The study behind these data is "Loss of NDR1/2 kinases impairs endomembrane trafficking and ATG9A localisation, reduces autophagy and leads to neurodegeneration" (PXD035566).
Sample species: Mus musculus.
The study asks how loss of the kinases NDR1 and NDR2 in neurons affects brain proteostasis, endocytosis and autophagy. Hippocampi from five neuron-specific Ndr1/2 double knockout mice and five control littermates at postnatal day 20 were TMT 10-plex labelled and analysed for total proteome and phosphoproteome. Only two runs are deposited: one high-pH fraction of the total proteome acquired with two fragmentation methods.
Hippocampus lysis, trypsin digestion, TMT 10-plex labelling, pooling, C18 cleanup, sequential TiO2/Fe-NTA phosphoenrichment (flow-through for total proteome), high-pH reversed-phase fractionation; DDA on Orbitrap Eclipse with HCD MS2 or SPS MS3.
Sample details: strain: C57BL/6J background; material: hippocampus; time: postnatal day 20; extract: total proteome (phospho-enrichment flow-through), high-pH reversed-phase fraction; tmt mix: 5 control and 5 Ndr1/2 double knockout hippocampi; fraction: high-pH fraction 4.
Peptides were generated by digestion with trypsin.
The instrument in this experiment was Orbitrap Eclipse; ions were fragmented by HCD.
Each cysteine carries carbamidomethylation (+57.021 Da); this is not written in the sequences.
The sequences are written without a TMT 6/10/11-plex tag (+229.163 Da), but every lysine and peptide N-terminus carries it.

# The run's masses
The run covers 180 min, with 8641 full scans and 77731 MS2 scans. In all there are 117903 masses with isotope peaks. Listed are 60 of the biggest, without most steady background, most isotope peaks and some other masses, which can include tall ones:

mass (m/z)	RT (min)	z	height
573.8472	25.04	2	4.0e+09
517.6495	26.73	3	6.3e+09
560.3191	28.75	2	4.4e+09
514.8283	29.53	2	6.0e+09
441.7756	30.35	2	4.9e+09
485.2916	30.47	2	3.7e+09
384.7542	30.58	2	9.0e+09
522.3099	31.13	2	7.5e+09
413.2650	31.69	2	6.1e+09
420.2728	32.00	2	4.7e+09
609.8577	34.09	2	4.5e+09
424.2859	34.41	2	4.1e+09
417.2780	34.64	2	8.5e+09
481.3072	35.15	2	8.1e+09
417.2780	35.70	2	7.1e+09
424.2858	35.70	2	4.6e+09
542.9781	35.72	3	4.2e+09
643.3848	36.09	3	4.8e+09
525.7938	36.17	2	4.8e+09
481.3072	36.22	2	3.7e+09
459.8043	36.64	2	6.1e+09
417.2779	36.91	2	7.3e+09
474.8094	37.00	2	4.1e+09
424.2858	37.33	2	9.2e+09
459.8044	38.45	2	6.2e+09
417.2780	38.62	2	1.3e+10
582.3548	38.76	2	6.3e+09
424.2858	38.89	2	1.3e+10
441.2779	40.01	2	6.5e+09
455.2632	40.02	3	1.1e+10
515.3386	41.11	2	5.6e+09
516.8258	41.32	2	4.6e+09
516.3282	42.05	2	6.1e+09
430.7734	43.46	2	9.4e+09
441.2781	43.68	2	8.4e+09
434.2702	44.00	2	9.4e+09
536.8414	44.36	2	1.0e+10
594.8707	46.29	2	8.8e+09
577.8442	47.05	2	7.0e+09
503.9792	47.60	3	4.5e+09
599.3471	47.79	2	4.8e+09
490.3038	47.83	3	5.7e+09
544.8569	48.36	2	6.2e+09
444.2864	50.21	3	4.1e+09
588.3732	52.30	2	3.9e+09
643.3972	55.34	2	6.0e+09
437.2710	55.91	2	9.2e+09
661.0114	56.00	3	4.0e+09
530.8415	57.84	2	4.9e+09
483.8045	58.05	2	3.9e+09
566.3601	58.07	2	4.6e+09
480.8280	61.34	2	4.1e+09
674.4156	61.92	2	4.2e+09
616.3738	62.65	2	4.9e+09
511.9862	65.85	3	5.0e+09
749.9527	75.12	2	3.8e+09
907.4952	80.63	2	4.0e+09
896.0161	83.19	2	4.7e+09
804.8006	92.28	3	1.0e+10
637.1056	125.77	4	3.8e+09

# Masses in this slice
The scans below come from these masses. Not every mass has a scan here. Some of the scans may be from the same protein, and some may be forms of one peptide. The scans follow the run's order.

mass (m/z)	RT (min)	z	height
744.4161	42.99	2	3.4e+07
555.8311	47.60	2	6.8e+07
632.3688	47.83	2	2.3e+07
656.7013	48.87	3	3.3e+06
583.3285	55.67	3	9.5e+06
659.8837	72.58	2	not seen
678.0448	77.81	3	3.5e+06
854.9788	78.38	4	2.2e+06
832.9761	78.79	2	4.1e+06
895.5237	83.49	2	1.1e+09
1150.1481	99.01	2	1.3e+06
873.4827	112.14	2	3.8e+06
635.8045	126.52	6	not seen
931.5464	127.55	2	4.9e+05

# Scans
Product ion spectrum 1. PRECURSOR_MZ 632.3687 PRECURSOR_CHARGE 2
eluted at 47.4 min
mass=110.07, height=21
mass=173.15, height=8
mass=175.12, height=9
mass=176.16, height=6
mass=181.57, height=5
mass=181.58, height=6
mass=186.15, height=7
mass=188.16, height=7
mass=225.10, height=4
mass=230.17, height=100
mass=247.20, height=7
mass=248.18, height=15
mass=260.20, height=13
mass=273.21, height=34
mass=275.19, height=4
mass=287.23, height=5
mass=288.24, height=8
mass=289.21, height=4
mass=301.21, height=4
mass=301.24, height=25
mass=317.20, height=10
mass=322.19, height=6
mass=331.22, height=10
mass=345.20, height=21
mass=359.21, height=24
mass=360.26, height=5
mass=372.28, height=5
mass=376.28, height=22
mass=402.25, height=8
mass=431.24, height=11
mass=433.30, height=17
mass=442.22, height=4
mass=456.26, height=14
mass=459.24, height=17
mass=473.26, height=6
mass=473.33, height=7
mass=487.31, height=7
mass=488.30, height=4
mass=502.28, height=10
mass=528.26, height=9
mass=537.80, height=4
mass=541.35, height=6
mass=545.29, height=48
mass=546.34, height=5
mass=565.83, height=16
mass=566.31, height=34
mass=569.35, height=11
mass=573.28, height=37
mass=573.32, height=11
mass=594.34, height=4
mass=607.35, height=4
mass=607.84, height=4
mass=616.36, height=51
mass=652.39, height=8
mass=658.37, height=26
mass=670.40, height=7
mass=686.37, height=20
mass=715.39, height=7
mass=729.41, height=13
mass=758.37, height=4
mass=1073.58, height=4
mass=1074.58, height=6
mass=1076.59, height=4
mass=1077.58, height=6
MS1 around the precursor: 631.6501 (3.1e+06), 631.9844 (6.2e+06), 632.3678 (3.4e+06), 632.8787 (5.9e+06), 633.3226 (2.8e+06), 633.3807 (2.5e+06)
Peak labels: no assignments
Hits: none found

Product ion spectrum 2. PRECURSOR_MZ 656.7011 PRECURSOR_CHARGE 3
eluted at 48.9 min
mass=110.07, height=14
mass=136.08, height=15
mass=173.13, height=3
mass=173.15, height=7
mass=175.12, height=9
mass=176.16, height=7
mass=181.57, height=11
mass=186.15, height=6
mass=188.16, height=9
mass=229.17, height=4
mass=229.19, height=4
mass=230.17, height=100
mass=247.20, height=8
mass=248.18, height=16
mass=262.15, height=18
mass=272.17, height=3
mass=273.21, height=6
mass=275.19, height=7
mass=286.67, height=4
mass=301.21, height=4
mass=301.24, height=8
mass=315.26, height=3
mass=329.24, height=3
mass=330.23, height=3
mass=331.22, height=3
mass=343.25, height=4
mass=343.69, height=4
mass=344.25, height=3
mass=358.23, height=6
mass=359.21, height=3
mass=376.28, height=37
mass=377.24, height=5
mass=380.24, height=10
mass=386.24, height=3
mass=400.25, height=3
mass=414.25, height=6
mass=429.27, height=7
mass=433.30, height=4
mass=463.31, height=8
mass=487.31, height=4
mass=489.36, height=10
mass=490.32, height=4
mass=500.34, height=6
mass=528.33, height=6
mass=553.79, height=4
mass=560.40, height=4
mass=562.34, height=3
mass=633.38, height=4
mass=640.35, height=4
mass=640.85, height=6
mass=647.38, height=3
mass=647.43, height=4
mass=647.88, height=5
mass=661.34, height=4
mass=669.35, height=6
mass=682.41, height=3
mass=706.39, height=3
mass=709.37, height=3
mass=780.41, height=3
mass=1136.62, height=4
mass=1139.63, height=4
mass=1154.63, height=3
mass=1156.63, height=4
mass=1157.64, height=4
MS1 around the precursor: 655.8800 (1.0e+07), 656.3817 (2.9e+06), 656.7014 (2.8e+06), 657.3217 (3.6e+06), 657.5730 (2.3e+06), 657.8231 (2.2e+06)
Peak labels:
376.28: y1 +K
489.36: y2 +L
560.40: y3 +A
647.43: y4 +S
301.21: b1 +A
286.67: b3^2 +RD
343.69: b4^2 +N
553.79: b8^2
661.34: b10^2 +TN
669.35: b4-NH3
273.21: a1
136.08: Y immonium
230.17: intact tag
Hits:
1. ARDNISYGTNSALK, 99%
Protein: Protein FAM81A (Fam81a, Q3UXZ6)

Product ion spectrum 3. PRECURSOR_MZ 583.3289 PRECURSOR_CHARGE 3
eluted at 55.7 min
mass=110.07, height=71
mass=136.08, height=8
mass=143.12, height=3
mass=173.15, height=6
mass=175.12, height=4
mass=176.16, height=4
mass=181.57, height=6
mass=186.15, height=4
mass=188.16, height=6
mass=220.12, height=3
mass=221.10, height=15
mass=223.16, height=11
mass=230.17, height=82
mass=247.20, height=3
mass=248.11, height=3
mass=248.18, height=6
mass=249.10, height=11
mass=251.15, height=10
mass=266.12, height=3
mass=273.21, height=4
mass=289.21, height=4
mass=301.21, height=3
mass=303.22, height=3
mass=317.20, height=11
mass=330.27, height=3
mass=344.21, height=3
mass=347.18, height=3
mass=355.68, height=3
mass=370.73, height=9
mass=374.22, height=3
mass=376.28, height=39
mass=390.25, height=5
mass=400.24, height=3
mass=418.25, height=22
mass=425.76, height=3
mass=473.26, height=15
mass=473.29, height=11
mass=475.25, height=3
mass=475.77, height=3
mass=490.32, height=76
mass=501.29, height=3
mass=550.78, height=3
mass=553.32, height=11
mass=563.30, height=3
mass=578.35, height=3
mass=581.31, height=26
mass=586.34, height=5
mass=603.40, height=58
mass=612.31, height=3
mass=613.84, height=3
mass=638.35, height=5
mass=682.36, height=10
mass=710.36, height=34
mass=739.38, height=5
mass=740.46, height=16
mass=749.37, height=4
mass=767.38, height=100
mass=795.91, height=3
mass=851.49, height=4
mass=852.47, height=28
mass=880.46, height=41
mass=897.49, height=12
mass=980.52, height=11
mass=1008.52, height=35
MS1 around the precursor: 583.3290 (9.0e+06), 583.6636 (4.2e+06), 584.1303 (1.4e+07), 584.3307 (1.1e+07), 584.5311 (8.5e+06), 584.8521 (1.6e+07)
Peak labels:
376.28: y1 +K
490.32: y2 +N
603.40: y3 +L
740.46: y4 +H
370.73: y4^2
317.20: b1 +S
418.25: b2 +T
581.31: b3 +Y
710.36: b4 +E
767.38: b5 +G
880.46: b6 +L
1008.52: b7 +Q
473.29: y2-NH3
851.49: y5-NH3
400.24: b2-H2O
563.30: b3-H2O
749.37: b5-H2O
289.21: a1
390.25: a2
553.32: a3
682.36: a4
739.38: a5
852.47: a6
980.52: a7
223.16: int(HL-CO)
251.15: int(HL)
266.12: int(QH)
110.07: H immonium
136.08: Y immonium
230.17: intact tag
Hits:
1. STYEGLQHLNK, 99%
Protein: Protein FAM81A (Fam81a, Q3UXZ6)

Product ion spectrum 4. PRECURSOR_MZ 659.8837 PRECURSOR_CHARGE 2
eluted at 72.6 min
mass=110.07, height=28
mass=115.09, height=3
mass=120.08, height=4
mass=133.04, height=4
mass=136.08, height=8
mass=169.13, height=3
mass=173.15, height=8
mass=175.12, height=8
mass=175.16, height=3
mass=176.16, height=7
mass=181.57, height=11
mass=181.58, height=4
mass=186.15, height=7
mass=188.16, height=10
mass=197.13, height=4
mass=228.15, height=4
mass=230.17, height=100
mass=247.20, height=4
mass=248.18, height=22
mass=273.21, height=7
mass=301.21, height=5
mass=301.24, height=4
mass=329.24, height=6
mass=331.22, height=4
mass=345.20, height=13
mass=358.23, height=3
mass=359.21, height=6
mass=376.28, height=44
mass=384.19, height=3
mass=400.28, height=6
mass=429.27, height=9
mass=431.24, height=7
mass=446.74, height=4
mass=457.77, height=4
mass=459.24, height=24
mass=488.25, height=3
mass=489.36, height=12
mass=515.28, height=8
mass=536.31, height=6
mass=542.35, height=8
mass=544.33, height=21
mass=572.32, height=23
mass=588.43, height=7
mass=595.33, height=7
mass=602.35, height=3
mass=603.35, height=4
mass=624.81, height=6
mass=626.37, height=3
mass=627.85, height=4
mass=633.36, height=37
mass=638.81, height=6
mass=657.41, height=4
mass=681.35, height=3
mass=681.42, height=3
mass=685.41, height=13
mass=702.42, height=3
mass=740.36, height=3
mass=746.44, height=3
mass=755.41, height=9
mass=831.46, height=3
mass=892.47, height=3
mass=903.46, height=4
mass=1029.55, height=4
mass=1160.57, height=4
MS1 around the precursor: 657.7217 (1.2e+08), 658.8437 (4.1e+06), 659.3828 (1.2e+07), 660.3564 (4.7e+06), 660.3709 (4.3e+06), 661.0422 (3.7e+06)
Peak labels: no assignments
Hits: no reliable match

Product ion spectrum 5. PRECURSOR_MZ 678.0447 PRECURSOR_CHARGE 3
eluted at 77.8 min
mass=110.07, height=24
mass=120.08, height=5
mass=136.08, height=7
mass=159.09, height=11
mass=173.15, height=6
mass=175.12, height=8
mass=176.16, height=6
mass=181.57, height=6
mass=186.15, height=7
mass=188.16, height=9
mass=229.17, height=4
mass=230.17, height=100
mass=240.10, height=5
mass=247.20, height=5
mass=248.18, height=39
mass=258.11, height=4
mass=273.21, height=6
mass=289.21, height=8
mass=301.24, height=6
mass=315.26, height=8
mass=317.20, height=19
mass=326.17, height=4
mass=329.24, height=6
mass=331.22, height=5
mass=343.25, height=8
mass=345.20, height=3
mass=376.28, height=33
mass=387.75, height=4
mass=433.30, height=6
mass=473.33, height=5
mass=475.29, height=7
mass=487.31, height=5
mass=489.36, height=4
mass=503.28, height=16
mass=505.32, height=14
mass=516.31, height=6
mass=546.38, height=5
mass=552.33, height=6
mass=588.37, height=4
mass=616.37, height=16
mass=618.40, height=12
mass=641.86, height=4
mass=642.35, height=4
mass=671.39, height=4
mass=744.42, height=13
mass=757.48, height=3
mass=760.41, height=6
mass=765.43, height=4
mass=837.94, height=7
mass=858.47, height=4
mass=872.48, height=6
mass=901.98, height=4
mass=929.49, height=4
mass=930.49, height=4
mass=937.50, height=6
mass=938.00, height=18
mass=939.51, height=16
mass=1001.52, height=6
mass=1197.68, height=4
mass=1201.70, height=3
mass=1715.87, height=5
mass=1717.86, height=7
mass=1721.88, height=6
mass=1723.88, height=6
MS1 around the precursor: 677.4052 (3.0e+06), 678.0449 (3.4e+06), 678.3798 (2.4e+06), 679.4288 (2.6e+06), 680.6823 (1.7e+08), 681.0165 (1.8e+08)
Peak labels:
376.28: y1 +K
505.32: y2 +E
618.40: y3 +I
387.75: y4^2 +R
516.31: y6^2 +QE
765.43: y10^2
858.47: y11^2 +W
317.20: b1 +S
503.28: b2 +W
616.37: b3 +L
744.42: b4 +Q
872.48: b5 +Q
1001.52: b6 +E
487.31: y2-H2O
757.48: y4-NH3
289.21: a1
475.29: a2
588.37: a3
159.09: W immonium
230.17: intact tag
Hits:
1. SWLQQEQERIEK, 99%
Protein: Protein FAM81A (Fam81a, Q3UXZ6)

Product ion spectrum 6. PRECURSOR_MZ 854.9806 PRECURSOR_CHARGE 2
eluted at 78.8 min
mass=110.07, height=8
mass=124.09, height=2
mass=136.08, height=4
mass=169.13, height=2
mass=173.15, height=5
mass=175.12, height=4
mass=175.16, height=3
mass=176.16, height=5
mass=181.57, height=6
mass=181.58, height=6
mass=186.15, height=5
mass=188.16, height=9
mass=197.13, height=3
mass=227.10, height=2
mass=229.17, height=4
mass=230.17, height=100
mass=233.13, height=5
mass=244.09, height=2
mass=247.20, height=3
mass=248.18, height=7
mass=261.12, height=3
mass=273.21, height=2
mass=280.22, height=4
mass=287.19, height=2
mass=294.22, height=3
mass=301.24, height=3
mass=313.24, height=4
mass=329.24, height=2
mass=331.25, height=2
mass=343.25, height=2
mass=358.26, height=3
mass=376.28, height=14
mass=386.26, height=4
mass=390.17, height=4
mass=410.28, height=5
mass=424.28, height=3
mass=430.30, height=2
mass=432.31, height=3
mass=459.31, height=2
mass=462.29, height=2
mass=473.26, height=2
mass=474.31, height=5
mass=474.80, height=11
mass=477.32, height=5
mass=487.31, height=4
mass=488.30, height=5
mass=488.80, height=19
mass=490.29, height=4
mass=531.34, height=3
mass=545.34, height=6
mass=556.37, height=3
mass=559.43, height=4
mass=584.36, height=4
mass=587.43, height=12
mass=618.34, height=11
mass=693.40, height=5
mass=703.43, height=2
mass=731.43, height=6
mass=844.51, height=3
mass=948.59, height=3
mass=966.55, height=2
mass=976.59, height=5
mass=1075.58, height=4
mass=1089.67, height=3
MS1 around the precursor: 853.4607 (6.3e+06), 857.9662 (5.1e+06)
Peak labels: no assignments
Hits: unassigned

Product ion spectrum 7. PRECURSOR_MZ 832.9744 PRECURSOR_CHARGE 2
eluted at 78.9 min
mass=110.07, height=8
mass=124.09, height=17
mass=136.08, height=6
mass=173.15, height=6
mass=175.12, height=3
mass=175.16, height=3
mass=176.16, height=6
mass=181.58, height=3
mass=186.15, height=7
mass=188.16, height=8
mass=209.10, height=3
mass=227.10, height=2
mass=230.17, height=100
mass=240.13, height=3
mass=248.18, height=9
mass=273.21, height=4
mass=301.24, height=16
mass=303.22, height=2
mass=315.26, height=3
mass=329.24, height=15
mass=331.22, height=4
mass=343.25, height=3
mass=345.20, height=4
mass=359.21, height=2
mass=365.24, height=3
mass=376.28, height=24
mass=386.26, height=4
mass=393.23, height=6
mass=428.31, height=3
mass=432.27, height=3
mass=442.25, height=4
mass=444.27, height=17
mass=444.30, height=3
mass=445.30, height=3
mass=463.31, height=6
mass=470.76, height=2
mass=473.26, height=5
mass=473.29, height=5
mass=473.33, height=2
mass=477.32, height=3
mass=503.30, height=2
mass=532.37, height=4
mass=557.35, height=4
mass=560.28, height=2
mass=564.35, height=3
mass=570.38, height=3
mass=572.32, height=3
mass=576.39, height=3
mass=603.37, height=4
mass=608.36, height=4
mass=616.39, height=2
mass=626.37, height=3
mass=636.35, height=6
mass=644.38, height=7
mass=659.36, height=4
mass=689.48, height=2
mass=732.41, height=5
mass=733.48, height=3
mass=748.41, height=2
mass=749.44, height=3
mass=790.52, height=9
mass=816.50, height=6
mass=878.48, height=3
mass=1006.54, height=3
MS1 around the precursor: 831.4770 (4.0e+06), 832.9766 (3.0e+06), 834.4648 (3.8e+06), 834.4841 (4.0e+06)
Peak labels:
376.28: y1 +K
477.32: y2 +T
564.35: y3 +S
329.24: b1 +V
444.27: b2 +D
557.35: b3 +L
644.38: b4 +S
626.37: b4-H2O
301.24: a1
616.39: a4
230.17: intact tag
Hits:
1. VDLSISEQSTK, 99%
Protein: Protein FAM81A (Fam81a, Q3UXZ6)

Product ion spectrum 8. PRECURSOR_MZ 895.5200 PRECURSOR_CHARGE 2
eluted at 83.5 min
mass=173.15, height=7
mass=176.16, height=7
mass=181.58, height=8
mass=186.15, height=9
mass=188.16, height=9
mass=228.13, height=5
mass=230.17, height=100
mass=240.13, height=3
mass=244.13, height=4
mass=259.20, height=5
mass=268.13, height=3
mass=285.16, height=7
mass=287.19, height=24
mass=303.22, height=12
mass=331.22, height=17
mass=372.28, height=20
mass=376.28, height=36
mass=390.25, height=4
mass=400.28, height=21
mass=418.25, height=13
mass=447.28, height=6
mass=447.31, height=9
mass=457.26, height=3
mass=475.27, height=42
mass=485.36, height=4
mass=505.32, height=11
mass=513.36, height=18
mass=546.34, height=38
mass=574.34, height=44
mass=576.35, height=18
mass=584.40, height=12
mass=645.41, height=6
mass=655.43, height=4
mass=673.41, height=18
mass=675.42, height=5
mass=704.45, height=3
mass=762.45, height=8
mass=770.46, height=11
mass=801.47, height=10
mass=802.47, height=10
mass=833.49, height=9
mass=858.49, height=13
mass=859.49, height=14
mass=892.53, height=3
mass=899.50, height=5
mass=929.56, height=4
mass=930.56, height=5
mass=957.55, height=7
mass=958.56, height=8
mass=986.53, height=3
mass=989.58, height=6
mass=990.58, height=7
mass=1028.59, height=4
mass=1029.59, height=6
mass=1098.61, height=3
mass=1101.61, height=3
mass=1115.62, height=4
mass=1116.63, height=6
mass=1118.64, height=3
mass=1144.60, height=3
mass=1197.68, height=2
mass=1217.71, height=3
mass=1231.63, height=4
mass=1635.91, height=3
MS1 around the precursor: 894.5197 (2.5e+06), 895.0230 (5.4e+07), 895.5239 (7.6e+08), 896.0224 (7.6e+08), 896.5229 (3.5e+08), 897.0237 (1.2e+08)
Peak labels:
376.28: y1 +K
505.32: y2 +E
576.35: y3 +A
675.42: y4 +V
762.45: y5 +S
833.49: y6 +A
989.58: y8 +GV
331.22: b1 +T
418.25: b2 +S
475.27: b3 +G
574.34: b4 +V
673.41: b5 +V
801.47: b6 +Q
858.49: b7 +G
957.55: b8 +V
1028.59: b9 +A
1115.62: b10 +S
457.26: b3-H2O
303.22: a1
390.25: a2
447.28: a3
546.34: a4
645.41: a5
929.56: a8
228.13: int(VQ)
244.13: int(SGV)
285.16: int(VQG)
230.17: intact tag
802.47: b6 13C
859.49: b7 13C
958.56: b8 13C
990.58: y8 13C
Hits:
1. TSGVVQGVASVAEK, 99%
Protein: Beta-synuclein (Sncb, Q91ZZ3)
Another precursor seems to contribute: GILAADESTGSIAK, charge 2, m/z 896.02; its peaks: b2 400.28, y2 447.31, b3 513.36, b4 584.40, b5 655.43, y5 704.45, b6 770.46, y7 892.53, b7 899.50, b8 986.53, b10 1144.60, b11 1231.63

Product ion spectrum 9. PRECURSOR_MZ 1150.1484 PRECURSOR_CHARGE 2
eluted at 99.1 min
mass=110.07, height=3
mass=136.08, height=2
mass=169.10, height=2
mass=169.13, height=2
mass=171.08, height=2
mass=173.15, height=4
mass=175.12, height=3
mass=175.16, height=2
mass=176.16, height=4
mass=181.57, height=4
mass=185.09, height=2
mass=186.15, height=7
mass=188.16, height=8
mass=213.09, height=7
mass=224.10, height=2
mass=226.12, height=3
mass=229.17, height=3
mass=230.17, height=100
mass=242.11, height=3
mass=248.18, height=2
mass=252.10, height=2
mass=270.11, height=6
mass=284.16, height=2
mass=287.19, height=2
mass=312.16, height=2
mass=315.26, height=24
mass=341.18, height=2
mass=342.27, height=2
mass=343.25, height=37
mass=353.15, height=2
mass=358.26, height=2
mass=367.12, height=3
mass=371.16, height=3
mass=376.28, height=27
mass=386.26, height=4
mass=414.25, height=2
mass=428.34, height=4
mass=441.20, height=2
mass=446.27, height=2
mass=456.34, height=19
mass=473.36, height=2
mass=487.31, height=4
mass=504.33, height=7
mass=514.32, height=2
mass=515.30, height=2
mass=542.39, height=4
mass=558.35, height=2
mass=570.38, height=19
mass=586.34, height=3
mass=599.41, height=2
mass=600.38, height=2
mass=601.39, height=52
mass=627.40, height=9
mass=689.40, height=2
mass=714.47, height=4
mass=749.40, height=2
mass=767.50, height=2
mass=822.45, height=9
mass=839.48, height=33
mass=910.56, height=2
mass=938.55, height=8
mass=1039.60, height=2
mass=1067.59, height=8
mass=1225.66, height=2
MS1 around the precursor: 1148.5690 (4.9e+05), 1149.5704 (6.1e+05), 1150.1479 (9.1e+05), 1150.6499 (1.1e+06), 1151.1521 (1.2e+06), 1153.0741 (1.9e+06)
Peak labels:
376.28: y1 +K
504.33: y2 +Q
601.39: y3 +P
714.47: y4 +I
343.25: b1 +L
456.34: b2 +L
570.38: b3 +N
627.40: b4 +G
839.48: b6 +PD
938.55: b7 +V
1067.59: b8 +E
1225.66: b10 +TG
358.26: y1-H2O
487.31: y2-NH3
822.45: b6-NH3
315.26: a1
428.34: a2
542.39: a3
599.41: a4
910.56: a7
1039.60: a8
185.09: int(PD-CO)
213.09: int(PD)
226.12: int(PQ)
270.11: int(GPD)
312.16: int(PDV)
441.20: int(PDVE)
230.17: intact tag
Hits:
1. LLNGPDVETGTSTAIPQK, 99%
Protein: Putative divalent cation/proton antiporter TMEM165 (Tmem165, P52875)

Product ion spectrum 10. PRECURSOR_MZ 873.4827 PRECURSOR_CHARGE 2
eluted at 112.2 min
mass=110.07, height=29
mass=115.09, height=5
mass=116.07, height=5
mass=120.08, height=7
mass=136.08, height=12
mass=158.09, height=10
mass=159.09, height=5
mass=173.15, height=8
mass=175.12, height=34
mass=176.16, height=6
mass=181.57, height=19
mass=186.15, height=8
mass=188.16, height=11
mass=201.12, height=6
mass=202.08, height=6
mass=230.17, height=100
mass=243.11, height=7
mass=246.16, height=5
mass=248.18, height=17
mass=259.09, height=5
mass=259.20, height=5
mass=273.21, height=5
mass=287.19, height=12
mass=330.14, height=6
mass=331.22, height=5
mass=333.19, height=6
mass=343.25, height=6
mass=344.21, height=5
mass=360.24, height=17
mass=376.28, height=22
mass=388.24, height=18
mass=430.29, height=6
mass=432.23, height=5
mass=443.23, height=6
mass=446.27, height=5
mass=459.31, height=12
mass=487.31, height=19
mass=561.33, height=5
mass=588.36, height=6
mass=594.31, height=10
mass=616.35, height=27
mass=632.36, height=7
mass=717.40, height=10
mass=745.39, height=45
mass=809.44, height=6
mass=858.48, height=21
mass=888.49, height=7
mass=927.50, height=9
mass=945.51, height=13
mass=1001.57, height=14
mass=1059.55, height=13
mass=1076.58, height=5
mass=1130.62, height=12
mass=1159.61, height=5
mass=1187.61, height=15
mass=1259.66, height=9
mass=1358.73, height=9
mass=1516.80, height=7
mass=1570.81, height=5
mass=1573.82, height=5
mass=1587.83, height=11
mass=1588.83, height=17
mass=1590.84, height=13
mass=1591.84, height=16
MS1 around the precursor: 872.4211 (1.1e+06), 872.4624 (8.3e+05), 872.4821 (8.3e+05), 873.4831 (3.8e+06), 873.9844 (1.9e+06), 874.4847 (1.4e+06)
Peak labels:
175.12: y1 +R
246.16: y2 +A
333.19: y3 +S
446.27: y4 +L
888.49: y8
1001.57: y9 +L
1130.62: y10 +E
1259.66: y11 +E
1358.73: y12 +V
287.19: b1 +G
388.24: b2 +T
487.31: b3 +V
616.35: b4 +E
745.39: b5 +E
858.48: b6 +L
945.51: b7 +S
1059.55: b8 +N
1187.61: b9 +Q
158.09: y1-NH3
927.50: b7-H2O
259.20: a1
360.24: a2
459.31: a3
588.36: a4
717.40: a5
1159.61: a9
201.12: int(TV)
202.08: int(SN)
243.11: int(NQ)
259.09: int(EE)
330.14: int(SNQ)
443.23: int(LSNQ)
230.17: intact tag
Hits:
1. GTVEELSNQILSAR, 99%
Protein: Protein FAM81A (Fam81a, Q3UXZ6)

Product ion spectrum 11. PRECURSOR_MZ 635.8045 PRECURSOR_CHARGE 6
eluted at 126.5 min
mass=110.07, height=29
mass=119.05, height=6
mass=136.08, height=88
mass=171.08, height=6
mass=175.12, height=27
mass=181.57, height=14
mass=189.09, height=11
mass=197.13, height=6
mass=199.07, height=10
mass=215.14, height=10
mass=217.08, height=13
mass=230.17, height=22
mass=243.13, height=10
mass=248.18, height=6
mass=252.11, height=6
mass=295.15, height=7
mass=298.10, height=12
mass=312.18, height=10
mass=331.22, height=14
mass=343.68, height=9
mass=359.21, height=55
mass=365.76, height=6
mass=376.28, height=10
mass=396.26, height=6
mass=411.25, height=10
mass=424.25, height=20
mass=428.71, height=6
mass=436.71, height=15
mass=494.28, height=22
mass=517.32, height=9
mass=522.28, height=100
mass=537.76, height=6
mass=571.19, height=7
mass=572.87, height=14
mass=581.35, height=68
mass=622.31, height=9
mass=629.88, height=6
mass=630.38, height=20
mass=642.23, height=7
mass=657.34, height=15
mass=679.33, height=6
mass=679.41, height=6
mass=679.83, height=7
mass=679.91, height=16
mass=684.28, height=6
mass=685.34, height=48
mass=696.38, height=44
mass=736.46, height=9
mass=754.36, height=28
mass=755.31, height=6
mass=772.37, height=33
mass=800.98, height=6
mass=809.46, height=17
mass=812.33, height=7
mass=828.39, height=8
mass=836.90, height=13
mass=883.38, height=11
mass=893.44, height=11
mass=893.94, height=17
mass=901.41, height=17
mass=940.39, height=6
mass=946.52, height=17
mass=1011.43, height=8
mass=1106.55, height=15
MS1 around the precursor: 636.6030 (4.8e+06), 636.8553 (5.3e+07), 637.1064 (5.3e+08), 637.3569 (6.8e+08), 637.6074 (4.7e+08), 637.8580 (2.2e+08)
Peak labels:
175.12: y1 +R
312.18: y2 +H
411.25: y3 +V
581.35: y5 +GI
696.38: y6 +N(+0.98)
809.46: y7 +L
946.52: y8 +H
1106.55: y9 +C
622.31: y10^2 +H
679.33: y11^2 +N
836.90: y14^2 +ESV
893.44: y15^2 +L
359.21: b1 +E
522.28: b2 +Y
685.34: b3 +Y
772.37: b4 +S
901.41: b5 +E
295.15: y2-NH3
828.39: y14-NH3^2
754.36: b4-H2O
331.22: a1
494.28: a2
657.34: a3
189.09: int(SE-CO)
199.07: int(SE-H2O)
215.14: int(LE-CO)
217.08: int(SE)
243.13: int(LE)
252.11: int(NH)
298.10: int(HC)
110.07: H immonium
136.08: Y immonium
230.17: intact tag
679.83: y11^2 13C
893.94: y15^2 13C
Hits:
1. EYYSEADASHCIQQILESVNHCHLN(+0.98)GIVHR, 99%
Protein: Calcium/calmodulin-dependent protein kinase type II subunit delta (Camk2d, Q6PHZ2)

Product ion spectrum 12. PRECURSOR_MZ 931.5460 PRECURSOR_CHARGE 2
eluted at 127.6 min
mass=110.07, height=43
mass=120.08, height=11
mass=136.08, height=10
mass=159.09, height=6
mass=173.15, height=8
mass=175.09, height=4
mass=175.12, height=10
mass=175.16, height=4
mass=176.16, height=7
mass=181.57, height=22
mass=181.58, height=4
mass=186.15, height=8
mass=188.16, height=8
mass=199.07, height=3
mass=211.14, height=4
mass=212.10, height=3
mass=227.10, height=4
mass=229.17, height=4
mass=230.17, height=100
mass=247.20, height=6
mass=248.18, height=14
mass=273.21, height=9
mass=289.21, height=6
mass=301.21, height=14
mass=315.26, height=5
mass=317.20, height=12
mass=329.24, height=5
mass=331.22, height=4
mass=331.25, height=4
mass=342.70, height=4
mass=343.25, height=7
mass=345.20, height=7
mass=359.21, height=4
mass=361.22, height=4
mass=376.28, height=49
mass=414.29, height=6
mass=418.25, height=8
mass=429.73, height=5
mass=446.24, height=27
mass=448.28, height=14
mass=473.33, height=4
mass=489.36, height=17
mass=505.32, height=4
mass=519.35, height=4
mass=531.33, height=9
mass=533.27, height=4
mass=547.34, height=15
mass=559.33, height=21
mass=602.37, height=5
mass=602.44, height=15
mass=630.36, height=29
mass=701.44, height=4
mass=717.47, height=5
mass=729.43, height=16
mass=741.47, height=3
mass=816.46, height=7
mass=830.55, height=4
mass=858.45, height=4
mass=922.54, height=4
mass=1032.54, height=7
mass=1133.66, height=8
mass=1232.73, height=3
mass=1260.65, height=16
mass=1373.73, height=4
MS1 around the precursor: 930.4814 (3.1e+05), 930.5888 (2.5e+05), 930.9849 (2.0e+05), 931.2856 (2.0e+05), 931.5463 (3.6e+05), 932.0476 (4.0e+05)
Peak labels:
376.28: y1 +K
489.36: y2 +L
602.44: y3 +L
717.47: y4 +D
830.55: y5 +L
1133.66: y8 +SSE
1232.73: y9 +V
317.20: b1 +S
446.24: b2 +E
559.33: b3 +L
630.36: b4 +A
729.43: b5 +V
816.46: b6 +S
1032.54: b8 +SE
1260.65: b10 +LD
1373.73: b11 +L
289.21: a1
418.25: a2
531.33: a3
602.37: a4
701.44: a5
922.54: parent-H2O^2
230.17: intact tag
Hits:
1. SELAVSSELDLLK, 99%
Protein: Galectin-3-binding protein (Lgals3bp, Q07797)

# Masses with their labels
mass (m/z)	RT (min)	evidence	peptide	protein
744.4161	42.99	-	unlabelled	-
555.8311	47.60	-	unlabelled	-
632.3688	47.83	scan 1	unlabelled	-
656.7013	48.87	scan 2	ARDNISYGTNSALK	Fam81a
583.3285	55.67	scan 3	STYEGLQHLNK	Fam81a
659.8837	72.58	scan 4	unlabelled	-
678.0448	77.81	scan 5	SWLQQEQERIEK	Fam81a
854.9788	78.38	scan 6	unlabelled	-
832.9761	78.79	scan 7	VDLSISEQSTK	Fam81a
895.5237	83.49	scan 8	TSGVVQGVASVAEK	Sncb
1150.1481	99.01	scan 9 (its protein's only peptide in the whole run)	LLNGPDVETGTSTAIPQK	Tmem165 (rests on one peptide)
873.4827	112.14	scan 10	GTVEELSNQILSAR	Fam81a
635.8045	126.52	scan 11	EYYSEADASHCIQQILESVNHCHLN(+0.98)GIVHR	Camk2d
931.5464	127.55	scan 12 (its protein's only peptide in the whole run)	SELAVSSELDLLK	Lgals3bp (rests on one peptide)

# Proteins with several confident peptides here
- Scans 2, 3, 5, 7 and 10: 5 peptides of Protein FAM81A (Fam81a, Q3UXZ6). These scans cover residues 103-116, 149-159, 186-196 and 217-242 of its 364 residues.